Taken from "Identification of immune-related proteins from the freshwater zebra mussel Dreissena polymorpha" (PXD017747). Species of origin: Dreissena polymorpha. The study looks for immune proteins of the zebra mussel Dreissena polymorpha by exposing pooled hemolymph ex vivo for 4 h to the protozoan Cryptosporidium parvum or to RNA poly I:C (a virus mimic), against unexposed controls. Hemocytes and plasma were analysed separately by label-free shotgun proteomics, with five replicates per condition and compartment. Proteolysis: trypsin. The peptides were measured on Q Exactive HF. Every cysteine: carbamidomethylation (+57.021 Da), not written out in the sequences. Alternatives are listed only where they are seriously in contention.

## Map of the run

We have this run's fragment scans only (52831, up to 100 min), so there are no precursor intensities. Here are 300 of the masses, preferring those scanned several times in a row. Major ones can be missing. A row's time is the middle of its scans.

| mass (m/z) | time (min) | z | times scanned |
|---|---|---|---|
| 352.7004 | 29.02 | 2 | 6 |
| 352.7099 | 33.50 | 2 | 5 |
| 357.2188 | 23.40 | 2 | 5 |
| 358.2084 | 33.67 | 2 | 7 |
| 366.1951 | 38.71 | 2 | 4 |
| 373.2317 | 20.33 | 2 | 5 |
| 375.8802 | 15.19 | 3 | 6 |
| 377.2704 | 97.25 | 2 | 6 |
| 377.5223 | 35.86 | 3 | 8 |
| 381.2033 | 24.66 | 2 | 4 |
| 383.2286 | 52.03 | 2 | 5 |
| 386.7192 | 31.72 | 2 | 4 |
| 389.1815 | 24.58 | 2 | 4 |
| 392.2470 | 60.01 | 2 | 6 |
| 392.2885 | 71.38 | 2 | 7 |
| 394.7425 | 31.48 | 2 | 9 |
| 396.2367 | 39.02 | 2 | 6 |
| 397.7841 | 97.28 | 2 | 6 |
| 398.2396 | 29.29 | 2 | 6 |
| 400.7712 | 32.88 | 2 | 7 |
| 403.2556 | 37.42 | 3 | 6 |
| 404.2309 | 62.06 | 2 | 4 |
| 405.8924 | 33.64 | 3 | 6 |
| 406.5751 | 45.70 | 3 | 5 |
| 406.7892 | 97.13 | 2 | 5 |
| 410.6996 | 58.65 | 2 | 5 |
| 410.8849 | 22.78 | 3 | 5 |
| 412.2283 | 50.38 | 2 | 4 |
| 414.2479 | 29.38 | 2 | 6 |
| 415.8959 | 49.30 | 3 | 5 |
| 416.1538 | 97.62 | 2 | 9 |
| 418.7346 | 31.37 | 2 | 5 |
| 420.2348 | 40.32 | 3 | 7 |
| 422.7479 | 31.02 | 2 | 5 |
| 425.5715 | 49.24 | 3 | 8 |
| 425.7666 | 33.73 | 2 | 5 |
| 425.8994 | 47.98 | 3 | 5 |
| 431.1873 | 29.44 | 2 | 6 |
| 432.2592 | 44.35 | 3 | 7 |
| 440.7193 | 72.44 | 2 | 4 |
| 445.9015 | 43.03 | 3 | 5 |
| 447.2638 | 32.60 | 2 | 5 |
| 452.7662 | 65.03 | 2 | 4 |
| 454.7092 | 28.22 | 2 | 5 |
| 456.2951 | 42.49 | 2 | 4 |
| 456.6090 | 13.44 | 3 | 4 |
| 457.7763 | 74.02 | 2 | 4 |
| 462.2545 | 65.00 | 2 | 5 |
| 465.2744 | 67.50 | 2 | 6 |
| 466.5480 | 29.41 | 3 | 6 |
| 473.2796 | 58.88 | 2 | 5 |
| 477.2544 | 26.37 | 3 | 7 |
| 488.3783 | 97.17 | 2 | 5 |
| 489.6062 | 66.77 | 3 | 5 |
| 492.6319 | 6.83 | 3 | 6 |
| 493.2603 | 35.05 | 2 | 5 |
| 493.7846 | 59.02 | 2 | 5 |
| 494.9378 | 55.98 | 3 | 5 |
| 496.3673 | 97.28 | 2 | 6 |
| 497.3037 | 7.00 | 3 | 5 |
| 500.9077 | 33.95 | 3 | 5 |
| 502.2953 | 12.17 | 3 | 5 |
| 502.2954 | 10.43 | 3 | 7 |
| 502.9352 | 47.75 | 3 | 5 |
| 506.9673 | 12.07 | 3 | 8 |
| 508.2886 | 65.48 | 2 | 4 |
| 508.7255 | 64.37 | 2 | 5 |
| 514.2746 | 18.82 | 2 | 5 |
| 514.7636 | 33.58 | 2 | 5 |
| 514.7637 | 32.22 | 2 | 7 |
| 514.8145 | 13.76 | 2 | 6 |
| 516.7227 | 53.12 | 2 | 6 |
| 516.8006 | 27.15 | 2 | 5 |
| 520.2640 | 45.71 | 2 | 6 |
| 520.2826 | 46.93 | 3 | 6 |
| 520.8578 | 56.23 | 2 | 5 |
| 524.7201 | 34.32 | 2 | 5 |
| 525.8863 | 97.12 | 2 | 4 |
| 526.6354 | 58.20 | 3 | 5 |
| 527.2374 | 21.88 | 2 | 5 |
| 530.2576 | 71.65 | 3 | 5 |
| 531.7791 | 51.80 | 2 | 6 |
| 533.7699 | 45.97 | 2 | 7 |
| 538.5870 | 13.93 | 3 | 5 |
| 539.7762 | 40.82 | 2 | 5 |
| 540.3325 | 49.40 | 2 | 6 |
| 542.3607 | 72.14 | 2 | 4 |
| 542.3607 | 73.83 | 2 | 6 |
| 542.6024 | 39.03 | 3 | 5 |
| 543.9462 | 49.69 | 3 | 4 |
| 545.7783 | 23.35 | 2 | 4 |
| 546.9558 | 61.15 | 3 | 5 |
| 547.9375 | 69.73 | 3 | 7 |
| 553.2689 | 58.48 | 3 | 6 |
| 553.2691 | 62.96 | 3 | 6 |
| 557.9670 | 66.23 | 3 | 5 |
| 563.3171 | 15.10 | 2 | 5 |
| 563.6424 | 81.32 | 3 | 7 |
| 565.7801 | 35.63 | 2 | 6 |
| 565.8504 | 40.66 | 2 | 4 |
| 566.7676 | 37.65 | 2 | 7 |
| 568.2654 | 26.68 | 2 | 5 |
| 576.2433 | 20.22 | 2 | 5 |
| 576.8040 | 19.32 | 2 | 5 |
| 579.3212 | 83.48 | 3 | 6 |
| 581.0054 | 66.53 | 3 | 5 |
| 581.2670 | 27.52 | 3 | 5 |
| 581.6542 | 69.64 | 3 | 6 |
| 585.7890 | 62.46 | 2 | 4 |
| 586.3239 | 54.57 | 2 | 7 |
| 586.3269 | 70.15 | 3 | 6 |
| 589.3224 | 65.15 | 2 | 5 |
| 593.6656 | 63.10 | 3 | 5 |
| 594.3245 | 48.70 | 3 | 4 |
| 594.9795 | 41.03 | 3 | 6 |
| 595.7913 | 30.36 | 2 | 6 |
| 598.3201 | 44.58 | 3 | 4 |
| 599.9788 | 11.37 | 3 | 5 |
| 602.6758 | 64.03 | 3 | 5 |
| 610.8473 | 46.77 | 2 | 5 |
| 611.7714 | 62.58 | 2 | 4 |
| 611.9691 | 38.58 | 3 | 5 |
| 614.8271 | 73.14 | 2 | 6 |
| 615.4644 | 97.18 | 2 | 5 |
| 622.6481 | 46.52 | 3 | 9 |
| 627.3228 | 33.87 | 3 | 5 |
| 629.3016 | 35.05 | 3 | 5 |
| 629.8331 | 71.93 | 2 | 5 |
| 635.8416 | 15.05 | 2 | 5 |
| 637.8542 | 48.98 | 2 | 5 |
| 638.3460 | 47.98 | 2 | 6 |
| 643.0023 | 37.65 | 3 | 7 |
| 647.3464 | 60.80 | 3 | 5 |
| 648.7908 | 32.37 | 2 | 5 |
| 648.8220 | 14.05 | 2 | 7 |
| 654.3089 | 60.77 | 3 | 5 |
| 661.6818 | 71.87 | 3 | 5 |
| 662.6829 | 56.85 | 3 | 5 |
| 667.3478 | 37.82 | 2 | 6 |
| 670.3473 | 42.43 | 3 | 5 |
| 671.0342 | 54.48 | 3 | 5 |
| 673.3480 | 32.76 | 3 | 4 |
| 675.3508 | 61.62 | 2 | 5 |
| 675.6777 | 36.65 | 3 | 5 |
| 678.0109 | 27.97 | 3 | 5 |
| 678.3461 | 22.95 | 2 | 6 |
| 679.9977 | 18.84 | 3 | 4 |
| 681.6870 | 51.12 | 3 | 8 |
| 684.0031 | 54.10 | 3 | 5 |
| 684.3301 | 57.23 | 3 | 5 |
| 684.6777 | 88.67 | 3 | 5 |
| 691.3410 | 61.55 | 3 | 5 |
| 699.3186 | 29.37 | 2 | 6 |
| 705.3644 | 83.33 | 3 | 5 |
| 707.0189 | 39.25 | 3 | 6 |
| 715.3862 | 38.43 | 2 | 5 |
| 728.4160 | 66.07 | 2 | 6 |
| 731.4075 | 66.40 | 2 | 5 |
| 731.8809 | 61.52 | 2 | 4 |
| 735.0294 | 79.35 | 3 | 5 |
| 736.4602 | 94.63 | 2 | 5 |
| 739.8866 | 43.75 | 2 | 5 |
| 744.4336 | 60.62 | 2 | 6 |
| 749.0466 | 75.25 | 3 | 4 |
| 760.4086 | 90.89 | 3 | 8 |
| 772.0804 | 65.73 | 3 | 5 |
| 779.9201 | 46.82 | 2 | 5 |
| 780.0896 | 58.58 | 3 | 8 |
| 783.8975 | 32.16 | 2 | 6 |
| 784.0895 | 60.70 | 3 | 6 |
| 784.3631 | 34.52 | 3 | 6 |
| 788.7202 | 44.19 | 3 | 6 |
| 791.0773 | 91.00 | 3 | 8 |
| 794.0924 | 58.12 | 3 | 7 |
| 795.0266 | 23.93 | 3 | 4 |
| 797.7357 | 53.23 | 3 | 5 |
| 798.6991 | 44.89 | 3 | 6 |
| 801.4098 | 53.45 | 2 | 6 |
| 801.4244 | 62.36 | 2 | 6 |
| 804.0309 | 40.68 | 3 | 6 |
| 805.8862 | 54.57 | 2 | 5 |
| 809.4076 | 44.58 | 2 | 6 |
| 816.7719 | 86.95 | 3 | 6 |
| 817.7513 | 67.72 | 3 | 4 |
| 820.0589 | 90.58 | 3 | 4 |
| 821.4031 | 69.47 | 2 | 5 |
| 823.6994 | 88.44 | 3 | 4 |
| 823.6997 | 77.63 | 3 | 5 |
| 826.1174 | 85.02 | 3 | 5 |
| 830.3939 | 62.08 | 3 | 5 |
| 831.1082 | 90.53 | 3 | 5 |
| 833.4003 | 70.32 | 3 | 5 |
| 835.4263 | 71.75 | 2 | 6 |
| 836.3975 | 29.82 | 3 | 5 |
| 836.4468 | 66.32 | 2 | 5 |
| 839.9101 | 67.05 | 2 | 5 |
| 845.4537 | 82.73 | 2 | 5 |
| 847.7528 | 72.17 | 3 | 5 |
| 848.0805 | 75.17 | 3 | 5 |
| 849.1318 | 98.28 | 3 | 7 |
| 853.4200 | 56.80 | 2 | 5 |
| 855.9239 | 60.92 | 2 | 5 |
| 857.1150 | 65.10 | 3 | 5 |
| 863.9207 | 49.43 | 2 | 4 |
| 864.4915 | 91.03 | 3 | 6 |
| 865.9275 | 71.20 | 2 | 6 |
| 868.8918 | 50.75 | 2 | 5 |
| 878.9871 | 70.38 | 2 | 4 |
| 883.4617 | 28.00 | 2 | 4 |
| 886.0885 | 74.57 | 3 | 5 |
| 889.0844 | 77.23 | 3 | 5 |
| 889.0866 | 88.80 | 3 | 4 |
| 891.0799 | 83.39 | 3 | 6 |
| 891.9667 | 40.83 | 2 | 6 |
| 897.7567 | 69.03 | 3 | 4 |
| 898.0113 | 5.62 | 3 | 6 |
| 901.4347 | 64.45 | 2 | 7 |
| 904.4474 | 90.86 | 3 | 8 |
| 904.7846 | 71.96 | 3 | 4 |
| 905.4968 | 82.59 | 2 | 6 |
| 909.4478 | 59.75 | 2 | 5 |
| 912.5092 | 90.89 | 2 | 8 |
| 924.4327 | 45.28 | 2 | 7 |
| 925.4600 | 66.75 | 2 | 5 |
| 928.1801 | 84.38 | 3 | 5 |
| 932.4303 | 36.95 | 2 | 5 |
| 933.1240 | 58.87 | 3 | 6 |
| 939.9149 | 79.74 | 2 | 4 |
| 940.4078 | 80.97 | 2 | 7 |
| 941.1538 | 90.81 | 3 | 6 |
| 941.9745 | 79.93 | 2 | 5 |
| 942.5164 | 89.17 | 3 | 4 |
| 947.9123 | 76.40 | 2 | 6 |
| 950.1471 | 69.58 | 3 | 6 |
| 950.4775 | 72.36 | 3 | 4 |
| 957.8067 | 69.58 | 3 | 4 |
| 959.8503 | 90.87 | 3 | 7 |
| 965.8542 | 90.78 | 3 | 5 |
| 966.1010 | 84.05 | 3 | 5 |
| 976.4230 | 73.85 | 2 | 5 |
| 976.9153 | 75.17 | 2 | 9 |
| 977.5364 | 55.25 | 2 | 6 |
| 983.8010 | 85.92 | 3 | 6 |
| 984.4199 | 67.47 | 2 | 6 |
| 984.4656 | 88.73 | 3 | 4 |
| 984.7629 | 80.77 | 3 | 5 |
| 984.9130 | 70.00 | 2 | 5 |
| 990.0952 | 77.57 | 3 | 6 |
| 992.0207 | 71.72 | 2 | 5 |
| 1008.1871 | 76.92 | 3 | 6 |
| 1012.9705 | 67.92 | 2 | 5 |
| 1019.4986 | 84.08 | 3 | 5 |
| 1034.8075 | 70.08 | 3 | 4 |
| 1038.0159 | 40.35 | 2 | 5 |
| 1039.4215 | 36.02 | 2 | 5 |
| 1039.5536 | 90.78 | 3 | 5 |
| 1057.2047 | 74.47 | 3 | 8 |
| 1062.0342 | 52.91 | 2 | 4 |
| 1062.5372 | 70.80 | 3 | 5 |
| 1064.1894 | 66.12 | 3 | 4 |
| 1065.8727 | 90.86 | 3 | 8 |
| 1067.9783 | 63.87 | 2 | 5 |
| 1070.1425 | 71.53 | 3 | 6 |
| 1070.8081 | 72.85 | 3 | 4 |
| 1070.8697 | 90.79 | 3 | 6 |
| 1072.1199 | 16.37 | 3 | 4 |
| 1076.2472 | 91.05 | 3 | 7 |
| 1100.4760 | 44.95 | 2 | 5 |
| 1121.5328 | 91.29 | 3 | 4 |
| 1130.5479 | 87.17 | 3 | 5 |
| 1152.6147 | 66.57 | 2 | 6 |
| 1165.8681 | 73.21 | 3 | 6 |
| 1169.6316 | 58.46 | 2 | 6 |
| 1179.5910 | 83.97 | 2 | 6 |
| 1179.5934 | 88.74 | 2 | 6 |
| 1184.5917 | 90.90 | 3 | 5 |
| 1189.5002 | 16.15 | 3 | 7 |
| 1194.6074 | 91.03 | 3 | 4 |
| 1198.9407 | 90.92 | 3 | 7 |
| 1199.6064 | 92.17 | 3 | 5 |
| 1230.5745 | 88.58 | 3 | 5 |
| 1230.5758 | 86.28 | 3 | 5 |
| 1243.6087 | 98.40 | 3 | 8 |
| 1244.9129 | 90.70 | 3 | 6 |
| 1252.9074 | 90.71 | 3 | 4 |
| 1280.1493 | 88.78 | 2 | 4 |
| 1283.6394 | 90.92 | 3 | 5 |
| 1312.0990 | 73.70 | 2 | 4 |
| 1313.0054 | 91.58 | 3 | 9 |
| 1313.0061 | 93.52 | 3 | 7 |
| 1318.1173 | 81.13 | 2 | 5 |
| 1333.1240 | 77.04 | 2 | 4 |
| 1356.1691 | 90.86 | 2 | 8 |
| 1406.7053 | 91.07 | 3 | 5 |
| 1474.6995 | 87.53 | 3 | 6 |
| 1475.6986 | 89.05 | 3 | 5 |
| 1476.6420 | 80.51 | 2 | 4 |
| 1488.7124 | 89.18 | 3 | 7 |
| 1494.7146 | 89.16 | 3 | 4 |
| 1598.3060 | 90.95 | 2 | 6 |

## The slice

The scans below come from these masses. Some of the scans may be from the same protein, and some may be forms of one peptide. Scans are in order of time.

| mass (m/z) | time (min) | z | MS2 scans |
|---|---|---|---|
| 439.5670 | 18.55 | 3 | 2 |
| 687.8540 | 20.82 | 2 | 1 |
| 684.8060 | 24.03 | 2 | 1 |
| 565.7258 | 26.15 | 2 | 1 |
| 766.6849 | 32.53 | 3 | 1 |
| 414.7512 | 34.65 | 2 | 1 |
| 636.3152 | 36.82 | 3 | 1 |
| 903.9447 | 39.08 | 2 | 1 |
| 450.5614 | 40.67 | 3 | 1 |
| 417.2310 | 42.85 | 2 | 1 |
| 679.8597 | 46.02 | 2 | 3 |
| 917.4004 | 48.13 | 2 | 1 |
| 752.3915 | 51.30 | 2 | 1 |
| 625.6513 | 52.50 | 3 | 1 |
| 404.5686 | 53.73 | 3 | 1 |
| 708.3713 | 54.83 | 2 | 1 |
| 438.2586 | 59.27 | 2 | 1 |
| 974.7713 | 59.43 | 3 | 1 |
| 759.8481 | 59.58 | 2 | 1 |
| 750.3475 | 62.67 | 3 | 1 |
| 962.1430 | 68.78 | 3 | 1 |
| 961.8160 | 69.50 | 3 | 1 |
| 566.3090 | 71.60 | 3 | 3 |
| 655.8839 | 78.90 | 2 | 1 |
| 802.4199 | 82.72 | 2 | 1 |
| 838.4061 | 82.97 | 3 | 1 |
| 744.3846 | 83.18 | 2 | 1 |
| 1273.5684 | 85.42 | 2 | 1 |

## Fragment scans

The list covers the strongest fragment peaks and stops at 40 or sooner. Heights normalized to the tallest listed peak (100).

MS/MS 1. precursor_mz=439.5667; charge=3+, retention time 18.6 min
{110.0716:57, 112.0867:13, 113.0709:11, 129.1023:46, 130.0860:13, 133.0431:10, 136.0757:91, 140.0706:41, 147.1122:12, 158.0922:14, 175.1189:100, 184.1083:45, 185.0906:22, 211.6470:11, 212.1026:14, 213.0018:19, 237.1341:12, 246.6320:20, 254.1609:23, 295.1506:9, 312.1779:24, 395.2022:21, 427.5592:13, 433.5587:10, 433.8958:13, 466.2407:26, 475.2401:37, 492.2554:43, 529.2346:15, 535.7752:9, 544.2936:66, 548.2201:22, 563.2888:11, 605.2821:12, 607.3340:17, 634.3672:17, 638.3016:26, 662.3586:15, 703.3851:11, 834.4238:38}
Plausible peptides:
1) QTPRPVYYHR 99%
Source protein: NADH dehydrogenase [ubiquinone] 1 beta subcomplex subunit 10 (DPMN_024035, A0A9D4RBX6)
What each peak is: 175.12 is y1; 136.08 is Imm-Y; 544.29 is y8++; 110.07 is Imm-H; 834.42 is y6; 475.24 is y3; 466.24 is b4-NH3; 638.30 is y4; 312.18 is y2; 254.16 is internal PR; 662.36 is b6-NH3; 158.09 is y1-NH3; 212.10 is b2-H2O; 433.90 is prec-H2O+++ isotope; 112.09 is Imm-R-NH3; 563.29 is b5-NH3; 433.56 is prec-H2O+++; 535.78 is y8-NH3++; 295.15 is y2-NH3

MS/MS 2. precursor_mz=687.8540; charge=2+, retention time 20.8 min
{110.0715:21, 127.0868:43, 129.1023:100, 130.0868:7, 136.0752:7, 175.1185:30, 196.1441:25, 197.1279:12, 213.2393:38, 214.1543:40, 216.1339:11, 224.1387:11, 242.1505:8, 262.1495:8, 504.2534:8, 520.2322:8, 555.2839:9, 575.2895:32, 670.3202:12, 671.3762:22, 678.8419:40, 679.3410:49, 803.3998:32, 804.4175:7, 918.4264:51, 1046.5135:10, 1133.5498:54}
Plausible peptides:
1) QLSKDDIANQSR 99%
Source protein: Bcl-2 Bcl-2 homology region 1-3 domain-containing protein (DPMN_011455, A0A9D4N3Z9)
What each peak is: 1133.55 is y10; 918.43 is y8; 679.34 is prec-NH3++; 214.15 is a2; 678.84 is prec-H2O++; 575.29 is y5; 803.40 is y7; 175.12 is y1; 224.14 is b2-H2O; 216.13 is internal SK; 1046.51 is y9; 555.28 is b5-NH3; 262.15 is y2; 504.25 is y4; 242.15 is b2

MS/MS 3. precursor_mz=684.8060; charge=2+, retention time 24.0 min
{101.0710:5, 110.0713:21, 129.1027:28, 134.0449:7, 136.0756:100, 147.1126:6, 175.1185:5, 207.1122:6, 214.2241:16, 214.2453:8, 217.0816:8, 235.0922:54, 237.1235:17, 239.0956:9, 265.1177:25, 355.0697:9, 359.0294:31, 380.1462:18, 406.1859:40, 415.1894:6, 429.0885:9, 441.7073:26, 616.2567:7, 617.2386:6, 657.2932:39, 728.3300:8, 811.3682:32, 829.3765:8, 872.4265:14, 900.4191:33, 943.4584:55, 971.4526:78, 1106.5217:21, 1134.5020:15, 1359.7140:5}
Plausible peptides:
1) RQEAGDATAAYTD 99%
Source protein: NADH dehydrogenase [ubiquinone] 1 beta subcomplex subunit 10 (DPMN_024035, A0A9D4RBX6)
What each peak is: 136.08 is Imm-Y; 971.45 is b10; 943.46 is a10; 235.09 is y2; 406.19 is b8-H2O++; 657.29 is b6; 900.42 is b9; 811.37 is b8-H2O; 441.71 is b9-H2O++; 265.12 is internal YT; 1106.52 is a11; 380.15 is y3-H2O; 237.12 is internal YT-CO; 1134.50 is b11; 829.38 is b8; 728.33 is b7; 217.08 is y2-H2O; 134.04 is y1; 415.19 is b8++; 101.07 is Imm-Q

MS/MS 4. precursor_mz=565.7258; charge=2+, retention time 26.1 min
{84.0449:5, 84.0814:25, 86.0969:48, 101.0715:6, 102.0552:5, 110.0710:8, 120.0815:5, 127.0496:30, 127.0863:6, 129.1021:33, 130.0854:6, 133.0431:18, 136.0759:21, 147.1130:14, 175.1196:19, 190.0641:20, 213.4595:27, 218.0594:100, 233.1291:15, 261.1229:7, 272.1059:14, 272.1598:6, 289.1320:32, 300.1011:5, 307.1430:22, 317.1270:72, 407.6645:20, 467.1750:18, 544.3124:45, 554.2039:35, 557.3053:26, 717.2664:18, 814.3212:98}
Plausible peptides:
1) CGVPYSCCK 99%
Source protein: Tetraspanin (DPMN_165362, A0A9D4EVY7)
What each peak is: 218.06 is b2; 814.32 is y6; 317.13 is b3; 554.20 is y4; 129.10 is y1-H2O; 289.13 is a3; 84.08 is Imm-K-NH3; 307.14 is y2; 136.08 is Imm-Y; 407.66 is y6++; 190.06 is a2; 467.18 is y3; 133.04 is a1; 717.27 is y5; 233.13 is internal PY-CO; 147.11 is y1; 261.12 is internal PY; 130.09 is y1-NH3

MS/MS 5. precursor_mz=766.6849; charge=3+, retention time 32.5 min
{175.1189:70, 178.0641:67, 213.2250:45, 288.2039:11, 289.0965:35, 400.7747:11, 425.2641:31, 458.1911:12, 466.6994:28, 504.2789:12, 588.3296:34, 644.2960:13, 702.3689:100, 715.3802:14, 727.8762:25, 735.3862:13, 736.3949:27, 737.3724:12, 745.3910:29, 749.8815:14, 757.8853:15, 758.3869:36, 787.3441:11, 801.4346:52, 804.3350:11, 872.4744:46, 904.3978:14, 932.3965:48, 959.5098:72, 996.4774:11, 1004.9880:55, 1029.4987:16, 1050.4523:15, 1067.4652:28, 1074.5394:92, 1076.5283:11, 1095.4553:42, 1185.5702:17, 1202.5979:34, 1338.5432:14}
Plausible peptides:
1) CQTEREQYQDSAVNYHLR picked at isotope +1 99%
Source protein: NADH dehydrogenase [ubiquinone] 1 beta subcomplex subunit 10 (DPMN_024035, A0A9D4RBX6)
What each peak is: 702.37 is y5; 1074.54 is y9; 959.51 is y8; 175.12 is y1; 1004.99 is y16++; 801.43 is y6; 932.40 is b7; 872.47 is y7; 1095.46 is b8; 289.10 is b2; 1202.60 is y10; 588.33 is y4; 425.26 is y3; 1067.47 is a8; 466.70 is b7++; 1185.57 is y10-NH3; 1338.54 is b10; 904.40 is a7; 458.19 is b7-NH3++; 804.34 is b6; 288.20 is y2; 996.48 is y16-NH3++

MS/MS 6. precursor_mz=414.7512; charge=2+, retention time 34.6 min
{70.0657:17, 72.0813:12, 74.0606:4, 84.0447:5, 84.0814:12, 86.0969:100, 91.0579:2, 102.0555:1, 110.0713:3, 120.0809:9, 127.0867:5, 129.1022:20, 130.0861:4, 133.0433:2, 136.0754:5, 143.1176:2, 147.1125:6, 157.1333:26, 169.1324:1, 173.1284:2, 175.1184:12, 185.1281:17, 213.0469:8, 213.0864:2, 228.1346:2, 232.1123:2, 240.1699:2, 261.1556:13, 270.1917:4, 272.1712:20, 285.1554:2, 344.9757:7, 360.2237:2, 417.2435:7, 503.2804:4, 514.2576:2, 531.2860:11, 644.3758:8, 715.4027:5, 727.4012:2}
Plausible peptides:
1) LALNGVGGK 99%
Source protein: Enoyl-[acyl-carrier-protein] reductase, mitochondrial (DPMN_128372, A0A9D4H3S2)
What each peak is: 86.10 is Imm-L/I; 157.13 is a2; 129.10 is y1-H2O; 185.13 is b2; 261.16 is y3; 84.08 is Imm-K-NH3; 72.08 is Imm-V; 531.29 is y6; 644.38 is y7; 417.24 is y5; 147.11 is y1; 715.40 is y8; 130.09 is y1-NH3; 360.22 is y4; 514.26 is y6-NH3; 285.16 is internal LNG; 228.13 is internal LN

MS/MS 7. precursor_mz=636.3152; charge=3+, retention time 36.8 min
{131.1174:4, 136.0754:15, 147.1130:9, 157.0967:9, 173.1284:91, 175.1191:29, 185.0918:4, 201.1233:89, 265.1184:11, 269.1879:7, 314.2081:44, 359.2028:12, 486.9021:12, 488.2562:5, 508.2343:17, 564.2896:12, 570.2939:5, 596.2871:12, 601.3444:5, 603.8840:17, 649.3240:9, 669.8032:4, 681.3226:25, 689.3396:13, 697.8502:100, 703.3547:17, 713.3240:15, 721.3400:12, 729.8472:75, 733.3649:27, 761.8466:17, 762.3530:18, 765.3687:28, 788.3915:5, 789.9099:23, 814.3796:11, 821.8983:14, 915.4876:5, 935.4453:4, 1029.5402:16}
Plausible peptides:
1) SLLAPSM[Oxidation]GGAM[Oxidation]RPGPYNR 90%
Source protein: RRM domain-containing protein (DPMN_181870, A0A9D4I4T8)
What each peak is: 173.13 is a2; 201.12 is b2; 729.85 is y14-CH4SO++; 314.21 is b3; 175.12 is y1; 681.32 is y13-CH4SO++; 762.35 is y14++ isotope; 703.35 is y6; 761.85 is y14++; 136.08 is Imm-Y; 713.32 is y13++; 564.29 is y11-CH4SO++; 596.29 is y11++; 669.80 is y12++

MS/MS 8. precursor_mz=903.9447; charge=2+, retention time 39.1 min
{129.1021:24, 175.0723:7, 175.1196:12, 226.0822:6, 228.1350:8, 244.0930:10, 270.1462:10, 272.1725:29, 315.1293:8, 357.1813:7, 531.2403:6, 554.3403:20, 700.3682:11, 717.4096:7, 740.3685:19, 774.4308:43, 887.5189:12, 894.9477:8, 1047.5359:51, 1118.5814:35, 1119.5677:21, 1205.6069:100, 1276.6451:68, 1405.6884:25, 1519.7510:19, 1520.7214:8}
Plausible peptides:
1) SSLNEASACIGYGPKPR 99%
Source protein: RRM domain-containing protein (DPMN_181870, A0A9D4I4T8)
What each peak is: 1205.61 is y11; 1276.65 is y12; 1047.54 is y9; 774.43 is y7; 1118.58 is y10; 272.17 is y2; 1405.69 is y13; 554.34 is y5; 1519.75 is y14; 887.52 is y8; 175.12 is y1; 700.37 is y6-NH3; 270.15 is b3-H2O; 244.09 is internal NE; 315.13 is internal NEA; 894.95 is prec-H2O++; 228.14 is internal LN; 175.07 is b2; 717.41 is y6; 531.24 is b5; 226.08 is internal NE-H2O

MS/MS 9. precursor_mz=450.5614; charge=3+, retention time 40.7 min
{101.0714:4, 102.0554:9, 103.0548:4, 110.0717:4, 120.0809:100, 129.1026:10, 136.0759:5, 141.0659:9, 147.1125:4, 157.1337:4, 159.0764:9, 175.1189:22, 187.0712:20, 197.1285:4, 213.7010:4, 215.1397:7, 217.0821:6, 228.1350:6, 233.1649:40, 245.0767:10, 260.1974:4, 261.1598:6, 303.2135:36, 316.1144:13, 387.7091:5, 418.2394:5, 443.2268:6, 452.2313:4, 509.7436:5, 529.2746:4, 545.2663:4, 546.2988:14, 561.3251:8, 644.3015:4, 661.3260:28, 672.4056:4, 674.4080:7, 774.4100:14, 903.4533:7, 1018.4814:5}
Plausible peptides:
1) FIADELDQDKR 99%
Source protein: Bcl-2 Bcl-2 homology region 1-3 domain-containing protein (DPMN_011455, A0A9D4N3Z9)
What each peak is: 120.08 is Imm-F; 233.16 is a2; 303.21 is y2; 661.33 is y5; 175.12 is y1; 187.07 is internal AD; 774.41 is y6; 546.30 is y4; 316.11 is internal ADE; 245.08 is internal DE; 102.06 is Imm-E; 159.08 is internal AD-CO; 903.45 is y7; 217.08 is internal DE-CO; 443.23 is y7-H2O++; 261.16 is b2; 418.24 is y3; 1018.48 is y8; 509.74 is y8++; 387.71 is y6++; 545.27 is y9++; 452.23 is y7++; 644.30 is y5-NH3; 529.27 is y4-NH3; 101.07 is Imm-Q

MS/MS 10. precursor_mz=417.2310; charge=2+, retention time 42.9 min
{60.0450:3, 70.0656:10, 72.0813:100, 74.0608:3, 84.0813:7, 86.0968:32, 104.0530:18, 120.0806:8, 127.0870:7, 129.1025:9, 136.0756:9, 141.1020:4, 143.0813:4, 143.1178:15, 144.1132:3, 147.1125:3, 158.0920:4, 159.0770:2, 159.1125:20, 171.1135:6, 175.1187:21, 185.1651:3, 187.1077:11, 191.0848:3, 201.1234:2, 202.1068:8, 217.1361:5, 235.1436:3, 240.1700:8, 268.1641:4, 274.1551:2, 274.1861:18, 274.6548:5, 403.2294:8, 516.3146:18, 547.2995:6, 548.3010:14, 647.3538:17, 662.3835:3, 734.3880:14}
Plausible peptides:
1) VSMLEVR 99%
Source protein: Uncharacterized protein (DPMN_025889, A0A9D4LS72)
What each peak is: 72.08 is Imm-V; 86.10 is Imm-L/I; 175.12 is y1; 159.11 is a2; 104.05 is Imm-M; 516.31 is y4; 274.19 is y2; 647.35 is y5; 734.39 is y6; 187.11 is b2; 403.23 is y3; 158.09 is y1-NH3; 60.05 is Imm-S

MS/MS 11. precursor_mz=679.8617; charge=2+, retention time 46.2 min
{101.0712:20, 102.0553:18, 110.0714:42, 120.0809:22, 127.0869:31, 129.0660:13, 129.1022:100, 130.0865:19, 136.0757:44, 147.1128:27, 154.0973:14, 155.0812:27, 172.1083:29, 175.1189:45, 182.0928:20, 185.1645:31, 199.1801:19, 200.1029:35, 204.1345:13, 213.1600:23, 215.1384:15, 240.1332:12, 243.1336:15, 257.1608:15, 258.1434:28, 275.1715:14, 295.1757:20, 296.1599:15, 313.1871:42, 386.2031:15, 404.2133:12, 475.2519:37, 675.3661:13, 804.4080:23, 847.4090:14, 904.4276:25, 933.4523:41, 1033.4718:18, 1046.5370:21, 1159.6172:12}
Plausible peptides:
1) QALLEETVAEQK 99%
Source protein: Uncharacterized protein (DPMN_025889, A0A9D4LS72)
What each peak is: 129.10 is y1-H2O; 313.19 is b3; 933.45 is y8; 475.25 is y4; 200.10 is b2; 172.11 is a2; 258.14 is y2-NH3; 147.11 is y1; 804.41 is y7; 1046.54 is y9; 182.09 is b2-H2O; 295.18 is b3-H2O; 101.07 is a1; 130.09 is y1-NH3; 102.06 is Imm-E; 243.13 is internal LE; 215.14 is internal LE-CO; 386.20 is y3-H2O; 257.16 is y2-H2O; 296.16 is b3-NH3; 275.17 is y2; 675.37 is y6; 404.21 is y3; 1159.62 is y10

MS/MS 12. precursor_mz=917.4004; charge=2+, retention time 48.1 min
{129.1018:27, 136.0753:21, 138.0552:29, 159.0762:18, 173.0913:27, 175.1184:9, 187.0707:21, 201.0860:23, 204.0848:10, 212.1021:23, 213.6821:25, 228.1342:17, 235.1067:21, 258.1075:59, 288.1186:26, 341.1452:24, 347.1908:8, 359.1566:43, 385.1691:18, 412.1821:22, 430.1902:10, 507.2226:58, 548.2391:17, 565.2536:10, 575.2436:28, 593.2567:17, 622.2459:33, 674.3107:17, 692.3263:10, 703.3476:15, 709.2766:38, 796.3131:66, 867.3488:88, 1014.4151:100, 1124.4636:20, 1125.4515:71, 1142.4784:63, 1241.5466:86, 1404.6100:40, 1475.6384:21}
Plausible peptides:
1) ATGEAYVQFASSDCAEK 99%
Source protein: RRM domain-containing protein (DPMN_181870, A0A9D4I4T8)
What each peak is: 1014.42 is y9; 867.35 is y8; 1241.55 is y11; 1125.45 is y10-NH3; 796.31 is y7; 1142.48 is y10; 258.11 is internal GEA; 507.22 is y4; 359.16 is b4; 1404.61 is y12; 709.28 is y6; 622.25 is y5; 575.24 is b6-H2O; 173.09 is b2; 129.10 is y1-H2O; 288.12 is internal TGE; 341.15 is b4-H2O; 201.09 is internal EA; 212.10 is b3-H2O; 412.18 is b5-H2O; 136.08 is Imm-Y; 187.07 is internal GE; 235.11 is internal AY; 1475.64 is y13; 1124.46 is y10-H2O; 159.08 is internal TG; 674.31 is b7-H2O; 593.26 is b6; 228.13 is internal VQ; 430.19 is b5; 692.33 is b7; 347.19 is y3

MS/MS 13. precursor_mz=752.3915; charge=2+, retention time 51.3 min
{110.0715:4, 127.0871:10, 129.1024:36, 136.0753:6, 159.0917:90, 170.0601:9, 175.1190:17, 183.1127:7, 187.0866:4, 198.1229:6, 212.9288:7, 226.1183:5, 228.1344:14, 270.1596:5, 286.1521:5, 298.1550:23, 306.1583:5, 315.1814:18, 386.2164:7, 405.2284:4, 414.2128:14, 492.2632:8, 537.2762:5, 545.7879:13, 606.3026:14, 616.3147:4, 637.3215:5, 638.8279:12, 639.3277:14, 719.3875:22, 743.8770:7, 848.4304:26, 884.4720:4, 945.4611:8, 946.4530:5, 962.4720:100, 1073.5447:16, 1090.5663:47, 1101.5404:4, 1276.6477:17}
Plausible peptides:
1) AGVWKNEVQSVMR 75%
2) something unlisted 25%
What each peak is: 962.47 is y8; 159.09 is Imm-W; 1090.57 is y9; 848.43 is y7; 719.39 is y6; 315.18 is internal WK; 1276.65 is y10; 175.12 is y1; 1073.54 is y9-NH3; 228.13 is b3; 414.21 is b4; 639.33 is b6-NH3; 545.79 is y9++; 638.83 is y10++; 492.26 is y4; 386.22 is a4; 743.88 is prec-NH3++; 306.16 is y2; 537.28 is y9-NH3++; 405.23 is y3

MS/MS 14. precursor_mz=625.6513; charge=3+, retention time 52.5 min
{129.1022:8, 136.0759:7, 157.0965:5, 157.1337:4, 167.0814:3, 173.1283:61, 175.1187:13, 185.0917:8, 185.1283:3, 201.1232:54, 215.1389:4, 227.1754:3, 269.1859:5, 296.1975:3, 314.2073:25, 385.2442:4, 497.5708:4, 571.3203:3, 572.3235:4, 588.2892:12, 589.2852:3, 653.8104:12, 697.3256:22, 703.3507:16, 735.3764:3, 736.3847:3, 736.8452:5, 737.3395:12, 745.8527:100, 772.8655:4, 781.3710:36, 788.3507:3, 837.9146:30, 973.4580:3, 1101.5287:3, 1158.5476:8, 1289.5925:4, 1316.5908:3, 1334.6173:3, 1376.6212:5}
Relative to scan 7, the neutral mass is about 31.99 Da lighter. Shared peaks include that scan's b2, b3, y1 and y6. Shifted by that mass, divided by the ion's charge: that scan's y12++ to 653.81, y13++ to 697.33, y14++ to 745.85.
Plausible peptides:
1) SLLAPSMGGAMRPGPYNR 90%
Source protein: RRM domain-containing protein (DPMN_181870, A0A9D4I4T8)
What each peak is: 745.85 is y14++; 173.13 is a2; 201.12 is b2; 781.37 is y15++; 837.91 is y16++; 314.21 is b3; 697.33 is y13++; 703.35 is y6; 175.12 is y1; 653.81 is y12++; 588.29 is y11++; 737.34 is y14-NH3++; 185.09 is internal PS; 1158.55 is y11-NH3; 136.08 is Imm-Y; 736.85 is y14-H2O++; 157.10 is internal PS-CO; 1376.62 is y13-NH3; 1289.59 is y12-NH3; 157.13 is internal LA-CO; 385.24 is b4; 167.08 is internal PS-H2O; 185.13 is internal LA; 973.46 is y8-NH3; 296.20 is b3-H2O; 1101.53 is y10-NH3; 227.18 is internal LL

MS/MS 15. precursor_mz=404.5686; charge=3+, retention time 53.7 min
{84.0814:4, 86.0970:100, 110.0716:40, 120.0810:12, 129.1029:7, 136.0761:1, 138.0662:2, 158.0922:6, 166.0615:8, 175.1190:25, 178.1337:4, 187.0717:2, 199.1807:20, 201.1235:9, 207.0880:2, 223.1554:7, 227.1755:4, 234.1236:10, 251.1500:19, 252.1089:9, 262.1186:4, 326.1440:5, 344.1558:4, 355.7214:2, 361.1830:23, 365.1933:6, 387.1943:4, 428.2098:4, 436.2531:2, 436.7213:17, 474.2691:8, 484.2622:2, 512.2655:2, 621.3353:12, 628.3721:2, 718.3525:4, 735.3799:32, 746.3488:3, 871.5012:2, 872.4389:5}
Plausible peptides:
1) LLLHNFIGER 99%
Source protein: Bcl-2 Bcl-2 homology region 1-3 domain-containing protein (DPMN_011455, A0A9D4N3Z9)
What each peak is: 86.10 is Imm-L/I; 110.07 is Imm-H; 735.38 is y6; 175.12 is y1; 361.18 is y3; 199.18 is a2; 251.15 is internal LH; 436.72 is y7++; 621.34 is y5; 120.08 is Imm-F; 234.12 is internal NF-CO; 252.11 is internal HN; 474.27 is y4; 223.16 is internal LH-CO; 158.09 is y1-NH3; 365.19 is internal LHN; 872.44 is y7; 344.16 is y3-NH3; 428.21 is y7-NH3++; 718.35 is y6-NH3; 227.18 is b2; 262.12 is internal NF; 187.07 is internal GE; 512.27 is internal LHNF; 484.26 is y8-H2O++

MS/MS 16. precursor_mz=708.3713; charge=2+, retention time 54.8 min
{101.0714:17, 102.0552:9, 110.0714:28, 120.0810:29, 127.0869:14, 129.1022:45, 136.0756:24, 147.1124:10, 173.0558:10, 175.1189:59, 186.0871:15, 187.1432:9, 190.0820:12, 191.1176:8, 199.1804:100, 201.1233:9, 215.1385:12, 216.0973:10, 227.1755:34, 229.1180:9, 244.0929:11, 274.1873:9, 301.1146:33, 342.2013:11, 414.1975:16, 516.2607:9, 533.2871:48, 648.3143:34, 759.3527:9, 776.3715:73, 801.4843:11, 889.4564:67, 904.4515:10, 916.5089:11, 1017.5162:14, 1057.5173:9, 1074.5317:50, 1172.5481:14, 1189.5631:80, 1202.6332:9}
Plausible peptides:
1) LLDGQIQDQMVR 99%
Source protein: Tetraspanin (DPMN_165362, A0A9D4EVY7)
What each peak is: 199.18 is a2; 1189.56 is y10; 776.37 is y6; 889.46 is y7; 175.12 is y1; 1074.53 is y9; 533.29 is y4; 648.31 is y5; 227.18 is b2; 301.11 is internal DGQ; 101.07 is Imm-Q; 414.20 is internal LDGQ; 186.09 is internal GQ; 1017.52 is y8; 342.20 is b3; 244.09 is internal QD; 216.10 is internal QD-CO; 173.06 is internal DG; 1057.52 is y9-NH3; 759.35 is y6-NH3; 516.26 is y4-NH3; 229.12 is internal LD; 201.12 is internal LD-CO; 274.19 is y2

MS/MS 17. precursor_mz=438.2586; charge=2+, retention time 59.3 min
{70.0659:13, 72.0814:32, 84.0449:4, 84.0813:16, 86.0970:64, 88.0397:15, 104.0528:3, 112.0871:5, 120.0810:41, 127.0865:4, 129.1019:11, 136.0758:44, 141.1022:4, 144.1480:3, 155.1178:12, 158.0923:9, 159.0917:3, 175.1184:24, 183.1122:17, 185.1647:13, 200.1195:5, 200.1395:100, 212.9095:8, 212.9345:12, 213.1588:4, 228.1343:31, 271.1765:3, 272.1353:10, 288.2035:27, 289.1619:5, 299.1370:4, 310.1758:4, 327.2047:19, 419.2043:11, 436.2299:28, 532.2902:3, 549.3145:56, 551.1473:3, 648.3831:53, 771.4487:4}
Plausible peptides:
1) NLVIFGGR 99%
Source protein: Uncharacterized protein (DPMN_159702, A0A9D4ENS5)
What each peak is: 200.14 is a2; 86.10 is Imm-L/I; 549.31 is y5; 648.38 is y6; 120.08 is Imm-F; 72.08 is Imm-V; 228.13 is b2; 436.23 is y4; 175.12 is y1; 327.20 is b3; 185.16 is internal LV-CO; 419.20 is y4-NH3; 272.14 is y3-NH3; 158.09 is y1-NH3; 112.09 is Imm-R-NH3; 289.16 is y3; 213.16 is internal LV; 310.18 is b3-NH3; 532.29 is y5-NH3

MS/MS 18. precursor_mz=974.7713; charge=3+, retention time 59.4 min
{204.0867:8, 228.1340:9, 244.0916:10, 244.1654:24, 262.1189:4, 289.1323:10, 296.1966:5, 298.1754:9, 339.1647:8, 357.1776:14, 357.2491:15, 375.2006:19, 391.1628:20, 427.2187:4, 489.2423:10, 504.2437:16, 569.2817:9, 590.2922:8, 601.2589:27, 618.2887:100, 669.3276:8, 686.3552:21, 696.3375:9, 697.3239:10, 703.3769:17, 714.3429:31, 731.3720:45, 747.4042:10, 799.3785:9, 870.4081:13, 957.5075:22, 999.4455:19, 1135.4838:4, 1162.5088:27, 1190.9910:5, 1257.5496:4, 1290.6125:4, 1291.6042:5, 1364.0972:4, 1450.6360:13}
Plausible peptides:
1) VPTIDQCDISDEVCKYEATEQHER 90%
Source protein: NADH dehydrogenase [ubiquinone] 1 beta subcomplex subunit 10 (DPMN_024035, A0A9D4RBX6)
What each peak is: 1162.51 is y9; 999.45 is y8; 870.41 is y7; 1450.64 is y11; 799.38 is y6; 298.18 is b3; 569.28 is y4; 1290.61 is y10

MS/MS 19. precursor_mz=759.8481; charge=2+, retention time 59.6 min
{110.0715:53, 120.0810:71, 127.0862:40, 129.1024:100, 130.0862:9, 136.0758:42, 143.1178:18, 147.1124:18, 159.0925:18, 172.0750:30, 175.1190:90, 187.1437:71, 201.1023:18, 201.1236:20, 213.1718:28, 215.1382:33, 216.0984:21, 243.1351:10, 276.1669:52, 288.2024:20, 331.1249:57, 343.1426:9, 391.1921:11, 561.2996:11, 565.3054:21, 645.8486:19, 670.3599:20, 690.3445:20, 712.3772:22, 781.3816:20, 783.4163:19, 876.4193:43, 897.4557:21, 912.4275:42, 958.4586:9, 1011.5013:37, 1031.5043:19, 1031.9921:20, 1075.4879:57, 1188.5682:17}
Plausible peptides:
1) TNDLYMYNIDTR 99%
Source protein: Uncharacterized protein (DPMN_159702, A0A9D4ENS5)
What each peak is: 175.12 is y1; 1075.49 is y8; 331.12 is b3; 276.17 is y2; 136.08 is Imm-Y; 912.43 is y7; 216.10 is b2; 781.38 is y6; 1188.57 is y9; 391.19 is y3

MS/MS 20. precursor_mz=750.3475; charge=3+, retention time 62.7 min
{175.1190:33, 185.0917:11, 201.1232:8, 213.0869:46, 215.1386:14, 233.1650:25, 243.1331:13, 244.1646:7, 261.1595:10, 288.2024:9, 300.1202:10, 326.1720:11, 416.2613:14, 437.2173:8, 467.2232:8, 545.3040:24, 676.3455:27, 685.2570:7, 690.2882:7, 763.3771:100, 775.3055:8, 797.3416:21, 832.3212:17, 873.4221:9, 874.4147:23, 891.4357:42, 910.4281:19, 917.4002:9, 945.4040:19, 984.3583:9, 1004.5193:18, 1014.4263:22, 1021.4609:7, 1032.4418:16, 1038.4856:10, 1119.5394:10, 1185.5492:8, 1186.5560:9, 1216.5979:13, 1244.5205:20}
Plausible peptides: unidentified
Seems to contain ions of: ELAFQISQDYER [z=2] - 175.12 is y1; 243.13 is b2; 467.22 is y3; 797.34 is y6; 910.43 is y7; 1038.49 is y8; 1185.55 is y9

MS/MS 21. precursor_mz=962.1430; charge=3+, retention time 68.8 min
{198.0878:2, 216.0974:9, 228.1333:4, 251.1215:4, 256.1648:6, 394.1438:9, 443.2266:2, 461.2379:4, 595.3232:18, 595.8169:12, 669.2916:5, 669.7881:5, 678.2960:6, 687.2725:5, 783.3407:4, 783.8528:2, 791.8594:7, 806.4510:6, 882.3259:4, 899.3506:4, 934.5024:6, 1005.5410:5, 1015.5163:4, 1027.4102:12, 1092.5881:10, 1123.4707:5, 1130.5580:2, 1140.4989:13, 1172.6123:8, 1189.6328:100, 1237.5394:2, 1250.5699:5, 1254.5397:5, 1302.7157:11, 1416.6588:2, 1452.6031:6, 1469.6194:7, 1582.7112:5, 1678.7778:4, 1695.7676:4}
Plausible peptides:
1) [Carbamyl]-AADDDRPDQINTNLLPSAQFNKLER 75%
2) something unlisted 25%
Source protein: NADH dehydrogenase [ubiquinone] 1 beta subcomplex subunit 10 (DPMN_024035, A0A9D4RBX6), if the peptide is right
What each peak is: 1189.63 is y10; 595.32 is y10++; 1140.50 is b10; 1027.41 is b9; 1302.72 is y11; 1092.59 is y9; 216.10 is internal NT; 1172.61 is y10-NH3; 791.86 is b14++; 1469.62 is b13; 934.50 is y7; 1452.60 is b13-NH3; 806.45 is y6; 678.30 is b12++; 1254.54 is b11; 1123.47 is b10-NH3; 1005.54 is y8; 669.79 is b12-NH3++; 669.29 is b12-H2O++; 1582.71 is b14; 687.27 is b6; 899.35 is b8; 882.33 is b8-NH3; 1695.77 is b15; 1678.78 is b15-NH3; 228.13 is internal IN; 783.34 is b14-NH3++; 198.09 is internal NT-H2O; 443.23 is internal INTN

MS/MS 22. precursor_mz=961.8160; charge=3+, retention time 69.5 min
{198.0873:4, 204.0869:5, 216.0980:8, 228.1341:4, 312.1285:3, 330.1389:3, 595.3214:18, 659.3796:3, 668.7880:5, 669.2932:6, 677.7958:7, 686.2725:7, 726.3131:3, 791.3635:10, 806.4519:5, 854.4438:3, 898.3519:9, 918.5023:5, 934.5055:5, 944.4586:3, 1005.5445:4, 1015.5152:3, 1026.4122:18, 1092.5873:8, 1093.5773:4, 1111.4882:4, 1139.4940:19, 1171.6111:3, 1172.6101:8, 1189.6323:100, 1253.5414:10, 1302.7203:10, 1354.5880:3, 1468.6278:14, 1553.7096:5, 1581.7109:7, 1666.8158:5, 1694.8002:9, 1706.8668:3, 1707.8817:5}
Plausible peptides:
1) [Acetyl]-AADDDRPDQINTNLLPSAQFNKLER 99%
Source protein: NADH dehydrogenase [ubiquinone] 1 beta subcomplex subunit 10 (DPMN_024035, A0A9D4RBX6)
What each peak is: 1189.63 is y10; 1139.49 is b10; 1026.41 is b9; 595.32 is y10++; 1468.63 is b13; 791.36 is b14++; 1302.72 is y11; 1253.54 is b11; 898.35 is b8; 1694.80 is b15; 216.10 is internal NT; 1092.59 is y9; 1172.61 is y10-NH3; 686.27 is b6; 1581.71 is b14; 677.80 is b12++; 669.29 is b12-H2O++ isotope; 806.45 is y6; 934.51 is y7; 1553.71 is a14; 668.79 is b12-H2O++; 198.09 is internal NT-H2O; 1005.54 is y8; 228.13 is internal IN; 1354.59 is b12; 330.14 is internal NTN; 726.31 is b13-NH3++; 659.38 is y5; 1171.61 is y10-H2O; 312.13 is internal NTN-H2O

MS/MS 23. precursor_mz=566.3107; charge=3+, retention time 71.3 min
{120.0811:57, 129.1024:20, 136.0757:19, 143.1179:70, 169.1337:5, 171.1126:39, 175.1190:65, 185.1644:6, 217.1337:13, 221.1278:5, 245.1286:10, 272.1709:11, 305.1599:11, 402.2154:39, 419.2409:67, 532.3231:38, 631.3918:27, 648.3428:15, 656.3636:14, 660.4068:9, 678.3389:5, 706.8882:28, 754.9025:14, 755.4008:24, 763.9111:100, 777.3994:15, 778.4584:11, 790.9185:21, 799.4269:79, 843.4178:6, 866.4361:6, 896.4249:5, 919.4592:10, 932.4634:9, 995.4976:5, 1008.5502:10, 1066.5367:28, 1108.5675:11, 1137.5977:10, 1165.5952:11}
Plausible peptides:
1) VANTFRETFVLPFR 99%
Source protein: NADH dehydrogenase [ubiquinone] 1 beta subcomplex subunit 10 (DPMN_024035, A0A9D4RBX6)
What each peak is: 763.91 is y12++; 799.43 is y13++; 143.12 is a2; 419.24 is y3; 175.12 is y1; 120.08 is Imm-F; 171.11 is b2; 402.22 is y3-NH3; 532.32 is y4; 706.89 is y11++; 1066.54 is b9; 631.39 is y5; 755.40 is y12-NH3++; 790.92 is y13-NH3++; 754.90 is y12-H2O++; 656.36 is y10++; 217.13 is internal PF-CO; 305.16 is y2-NH3; 1165.60 is b10; 778.46 is y6; 245.13 is internal PF; 919.46 is b8; 1137.60 is a10; 1008.55 is y8

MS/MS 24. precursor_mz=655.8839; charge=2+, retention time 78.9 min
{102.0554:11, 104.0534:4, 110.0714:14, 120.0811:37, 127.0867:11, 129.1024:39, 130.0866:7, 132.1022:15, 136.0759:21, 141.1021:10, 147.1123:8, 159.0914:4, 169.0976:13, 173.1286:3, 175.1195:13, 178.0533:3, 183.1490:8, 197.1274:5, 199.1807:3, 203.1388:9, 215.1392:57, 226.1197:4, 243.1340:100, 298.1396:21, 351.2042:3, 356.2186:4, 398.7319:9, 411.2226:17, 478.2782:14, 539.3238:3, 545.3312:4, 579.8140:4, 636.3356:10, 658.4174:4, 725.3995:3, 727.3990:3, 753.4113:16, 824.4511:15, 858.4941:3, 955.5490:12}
Plausible peptides:
1) LELPAELKDVAL 99%
Source protein: Small EDRK-rich factor-like N-terminal domain-containing protein (DPMN_158731, A0A9D4EHW2)
What each peak is: 243.13 is b2; 215.14 is a2; 298.14 is internal PAE; 411.22 is internal ELPA; 132.10 is y1; 478.28 is y9++; 169.10 is internal PA; 955.55 is y9; 102.06 is Imm-E; 141.10 is internal PA-CO; 203.14 is y2; 658.42 is y6; 545.33 is y5; 356.22 is b3; 539.32 is internal PAELK; 858.49 is y8

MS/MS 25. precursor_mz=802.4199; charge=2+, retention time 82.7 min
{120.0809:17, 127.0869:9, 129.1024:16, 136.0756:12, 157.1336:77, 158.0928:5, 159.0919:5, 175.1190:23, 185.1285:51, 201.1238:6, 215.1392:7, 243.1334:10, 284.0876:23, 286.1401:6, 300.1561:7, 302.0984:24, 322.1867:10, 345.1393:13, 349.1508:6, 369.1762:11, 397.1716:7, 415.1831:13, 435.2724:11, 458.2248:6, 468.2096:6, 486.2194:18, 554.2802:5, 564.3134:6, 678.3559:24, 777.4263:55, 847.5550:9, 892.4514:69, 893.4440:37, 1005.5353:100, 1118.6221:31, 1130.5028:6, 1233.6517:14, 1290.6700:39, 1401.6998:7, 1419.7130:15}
Plausible peptides:
1) ALEGDILDVNEIFR 99%
Source protein: t-SNARE coiled-coil homology domain-containing protein (DPMN_006300, A0A9D4MV06)
What each peak is: 1005.54 is y8; 157.13 is a2; 892.45 is y7; 777.43 is y6; 185.13 is b2; 1290.67 is y11; 1118.62 is y9; 302.10 is internal EGD; 678.36 is y5; 175.12 is y1; 284.09 is internal EGD-H2O; 486.22 is b5; 120.08 is Imm-F; 1419.71 is y12; 1233.65 is y10; 415.18 is internal LEGD; 435.27 is y3; 243.13 is internal LE; 322.19 is y2; 1401.70 is y12-H2O; 215.14 is internal LE-CO; 300.16 is internal LEG; 468.21 is b5-H2O; 458.22 is a5; 286.14 is internal GDI; 564.31 is y4; 158.09 is y1-NH3

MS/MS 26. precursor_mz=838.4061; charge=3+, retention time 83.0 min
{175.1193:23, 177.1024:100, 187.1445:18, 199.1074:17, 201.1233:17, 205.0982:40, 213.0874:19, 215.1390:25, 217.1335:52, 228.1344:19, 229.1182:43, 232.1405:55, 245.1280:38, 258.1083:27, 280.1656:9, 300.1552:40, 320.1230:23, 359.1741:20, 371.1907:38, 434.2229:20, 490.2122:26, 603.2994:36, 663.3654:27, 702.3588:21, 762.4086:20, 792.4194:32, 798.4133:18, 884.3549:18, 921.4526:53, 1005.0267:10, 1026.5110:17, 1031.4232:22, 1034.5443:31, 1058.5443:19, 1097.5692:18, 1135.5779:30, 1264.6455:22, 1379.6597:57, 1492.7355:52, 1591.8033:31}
Plausible peptides:
1) GFDPFMNLVIDETIEETKTGEK 99%
Source protein: Sm protein G (DPMN_118225, A0A9D4GJS8)
What each peak is: 177.10 is a2; 1379.66 is y12; 921.45 is y8; 1492.74 is y13; 217.13 is internal PF-CO; 229.12 is internal ID; 205.10 is b2; 245.13 is internal PF; 603.30 is internal PFMNL; 792.42 is y7; 1034.54 is y9; 1591.80 is y14; 1135.58 is y10; 663.37 is y6; 490.21 is internal PFMN; 215.14 is internal TI; 320.12 is b3; 1264.65 is y11; 359.17 is internal MNL; 434.22 is y4; 228.13 is internal NL; 213.09 is internal DP; 1097.57 is y19++; 187.14 is internal TI-CO; 201.12 is internal ID-CO

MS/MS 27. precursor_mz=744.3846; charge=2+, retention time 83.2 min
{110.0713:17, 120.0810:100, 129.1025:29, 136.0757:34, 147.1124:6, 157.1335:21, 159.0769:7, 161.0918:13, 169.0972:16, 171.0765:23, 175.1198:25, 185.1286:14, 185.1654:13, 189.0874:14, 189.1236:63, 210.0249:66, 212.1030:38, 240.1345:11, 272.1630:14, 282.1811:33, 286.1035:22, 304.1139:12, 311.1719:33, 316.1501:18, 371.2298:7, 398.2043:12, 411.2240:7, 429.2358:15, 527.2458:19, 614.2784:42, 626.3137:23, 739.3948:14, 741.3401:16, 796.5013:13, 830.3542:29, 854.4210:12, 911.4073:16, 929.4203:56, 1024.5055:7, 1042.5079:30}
Plausible peptides:
1) STDPNVSEVLVSAIG 99%
Source protein: Coatomer subunit gamma (DPMN_129937, A0A9D4JYQ5)
What each peak is: 189.12 is y2; 929.42 is b9; 614.28 is b6; 311.17 is internal PNV; 1042.51 is b10; 830.35 is b8; 171.08 is b2-H2O; 626.31 is internal PNVSEV; 286.10 is b3-H2O; 527.25 is internal PNVSE; 316.15 is internal VSE; 911.41 is b9-H2O; 429.24 is internal SEVL; 189.09 is b2; 272.16 is internal SAI; 161.09 is a2; 398.20 is internal PNVS; 304.11 is b3; 371.23 is internal LVSA; 1024.51 is b10-H2O

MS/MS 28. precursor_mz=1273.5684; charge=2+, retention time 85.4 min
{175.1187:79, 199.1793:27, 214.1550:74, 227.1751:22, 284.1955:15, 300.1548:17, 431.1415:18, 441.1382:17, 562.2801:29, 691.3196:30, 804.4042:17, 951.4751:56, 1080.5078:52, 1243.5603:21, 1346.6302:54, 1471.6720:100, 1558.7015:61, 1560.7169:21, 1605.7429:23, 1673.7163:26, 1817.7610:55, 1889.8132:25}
Plausible peptides:
1) LIADEDAGSDSPMYEFIENCLR picked at isotope +1 99%
Source protein: Coatomer subunit gamma (DPMN_129937, A0A9D4JYQ5)
What each peak is: 1471.67 is y11; 175.12 is y1; 1558.70 is y12; 951.48 is y7; 1817.76 is y15; 1080.51 is y8; 691.32 is y5; 562.28 is y4; 199.18 is a2; 1673.72 is y13; 227.18 is b2; 1243.56 is y9; 431.14 is internal ADED; 804.40 is y6; 300.15 is internal IAD

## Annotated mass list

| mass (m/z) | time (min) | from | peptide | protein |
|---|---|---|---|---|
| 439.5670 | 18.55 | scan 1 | QTPRPVYYHR | NADH dehydrogenase [ubiquinone] 1 beta subcomplex subunit 10 (A0A9D4RBX6) |
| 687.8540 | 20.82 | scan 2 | QLSKDDIANQSR | Bcl-2 Bcl-2 homology region 1-3 domain-containing protein (A0A9D4N3Z9) |
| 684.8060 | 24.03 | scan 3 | RQEAGDATAAYTD | NADH dehydrogenase [ubiquinone] 1 beta subcomplex subunit 10 (A0A9D4RBX6) |
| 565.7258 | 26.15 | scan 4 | CGVPYSCCK | Tetraspanin (A0A9D4EVY7) |
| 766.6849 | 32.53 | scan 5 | CQTEREQYQDSAVNYHLR picked at isotope +1 | NADH dehydrogenase [ubiquinone] 1 beta subcomplex subunit 10 (A0A9D4RBX6) |
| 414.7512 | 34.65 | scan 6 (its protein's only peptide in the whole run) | LALNGVGGK | Enoyl-[acyl-carrier-protein] reductase, mitochondrial (A0A9D4H3S2) (rests on one peptide) |
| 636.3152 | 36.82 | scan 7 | SLLAPSM[Oxidation]GGAM[Oxidation]RPGPYNR | RRM domain-containing protein (A0A9D4I4T8) |
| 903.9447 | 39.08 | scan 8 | SSLNEASACIGYGPKPR | RRM domain-containing protein (A0A9D4I4T8) |
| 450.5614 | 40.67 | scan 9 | FIADELDQDKR | Bcl-2 Bcl-2 homology region 1-3 domain-containing protein (A0A9D4N3Z9) |
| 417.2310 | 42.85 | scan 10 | VSMLEVR | Uncharacterized protein (A0A9D4LS72) |
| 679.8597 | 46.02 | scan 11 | QALLEETVAEQK | Uncharacterized protein (A0A9D4LS72) |
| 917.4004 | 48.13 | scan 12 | ATGEAYVQFASSDCAEK | RRM domain-containing protein (A0A9D4I4T8) |
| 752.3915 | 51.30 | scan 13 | AGVWKNEVQSVMR (uncertain) | - |
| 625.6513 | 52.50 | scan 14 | SLLAPSMGGAMRPGPYNR | RRM domain-containing protein (A0A9D4I4T8) |
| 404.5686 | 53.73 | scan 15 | LLLHNFIGER | Bcl-2 Bcl-2 homology region 1-3 domain-containing protein (A0A9D4N3Z9) |
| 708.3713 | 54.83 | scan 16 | LLDGQIQDQMVR | Tetraspanin (A0A9D4EVY7) |
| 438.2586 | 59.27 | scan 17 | NLVIFGGR | Uncharacterized protein (A0A9D4ENS5) |
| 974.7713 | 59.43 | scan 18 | VPTIDQCDISDEVCKYEATEQHER | NADH dehydrogenase [ubiquinone] 1 beta subcomplex subunit 10 (A0A9D4RBX6) |
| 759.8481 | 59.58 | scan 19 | TNDLYMYNIDTR | Uncharacterized protein (A0A9D4ENS5) |
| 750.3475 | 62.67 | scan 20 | not assigned | - |
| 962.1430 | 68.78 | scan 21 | [Carbamyl]-AADDDRPDQINTNLLPSAQFNKLER (uncertain) | NADH dehydrogenase [ubiquinone] 1 beta subcomplex subunit 10 (A0A9D4RBX6), if the peptide is right |
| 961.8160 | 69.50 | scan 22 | [Acetyl]-AADDDRPDQINTNLLPSAQFNKLER | NADH dehydrogenase [ubiquinone] 1 beta subcomplex subunit 10 (A0A9D4RBX6) |
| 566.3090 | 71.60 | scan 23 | VANTFRETFVLPFR | NADH dehydrogenase [ubiquinone] 1 beta subcomplex subunit 10 (A0A9D4RBX6) |
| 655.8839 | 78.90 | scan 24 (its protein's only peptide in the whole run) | LELPAELKDVAL | Small EDRK-rich factor-like N-terminal domain-containing protein (A0A9D4EHW2) (rests on one peptide) |
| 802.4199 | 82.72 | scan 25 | ALEGDILDVNEIFR | t-SNARE coiled-coil homology domain-containing protein (A0A9D4MV06) |
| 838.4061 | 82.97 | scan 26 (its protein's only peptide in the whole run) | GFDPFMNLVIDETIEETKTGEK | Sm protein G (A0A9D4GJS8) (rests on one peptide) |
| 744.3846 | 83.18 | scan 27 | STDPNVSEVLVSAIG | Coatomer subunit gamma (A0A9D4JYQ5) |
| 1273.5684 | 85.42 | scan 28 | LIADEDAGSDSPMYEFIENCLR picked at isotope +1 | Coatomer subunit gamma (A0A9D4JYQ5) |

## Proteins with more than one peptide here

- Scans 1, 3, 5, 18, 22 and 23: 6 peptides of NADH dehydrogenase [ubiquinone] 1 beta subcomplex subunit 10 (DPMN_024035, A0A9D4RBX6). These scans cover residues 2-50, 55-78, 109-126 and 153-165 of its 165 residues. Scan 21 may belong here too.
- Scans 2, 9 and 15: 3 peptides of Bcl-2 Bcl-2 homology region 1-3 domain-containing protein (DPMN_011455, A0A9D4N3Z9). These scans cover residues 16-37 and 75-85 of its 200 residues.
- Scans 4 and 16: 2 peptides of Tetraspanin (DPMN_165362, A0A9D4EVY7). These scans cover residues 148-156 and 226-237 of its 242 residues.
- Scans 7, 8, 12 and 14: 3 peptides of RRM domain-containing protein (DPMN_181870, A0A9D4I4T8). These scans cover residues 34-50 and 69-103 of its 358 residues.
- Scans 10 and 11: 2 peptides of Uncharacterized protein (DPMN_025889, A0A9D4LS72). These scans cover residues 42-60 of its 238 residues.
- Scans 17 and 19: 2 peptides of Uncharacterized protein (DPMN_159702, A0A9D4ENS5). These scans cover residues 229-236 and 242-253 of its 381 residues.
- Scans 27 and 28: 2 peptides of Coatomer subunit gamma (DPMN_129937, A0A9D4JYQ5). These scans cover residues 187-208 and 814-828 of its 828 residues.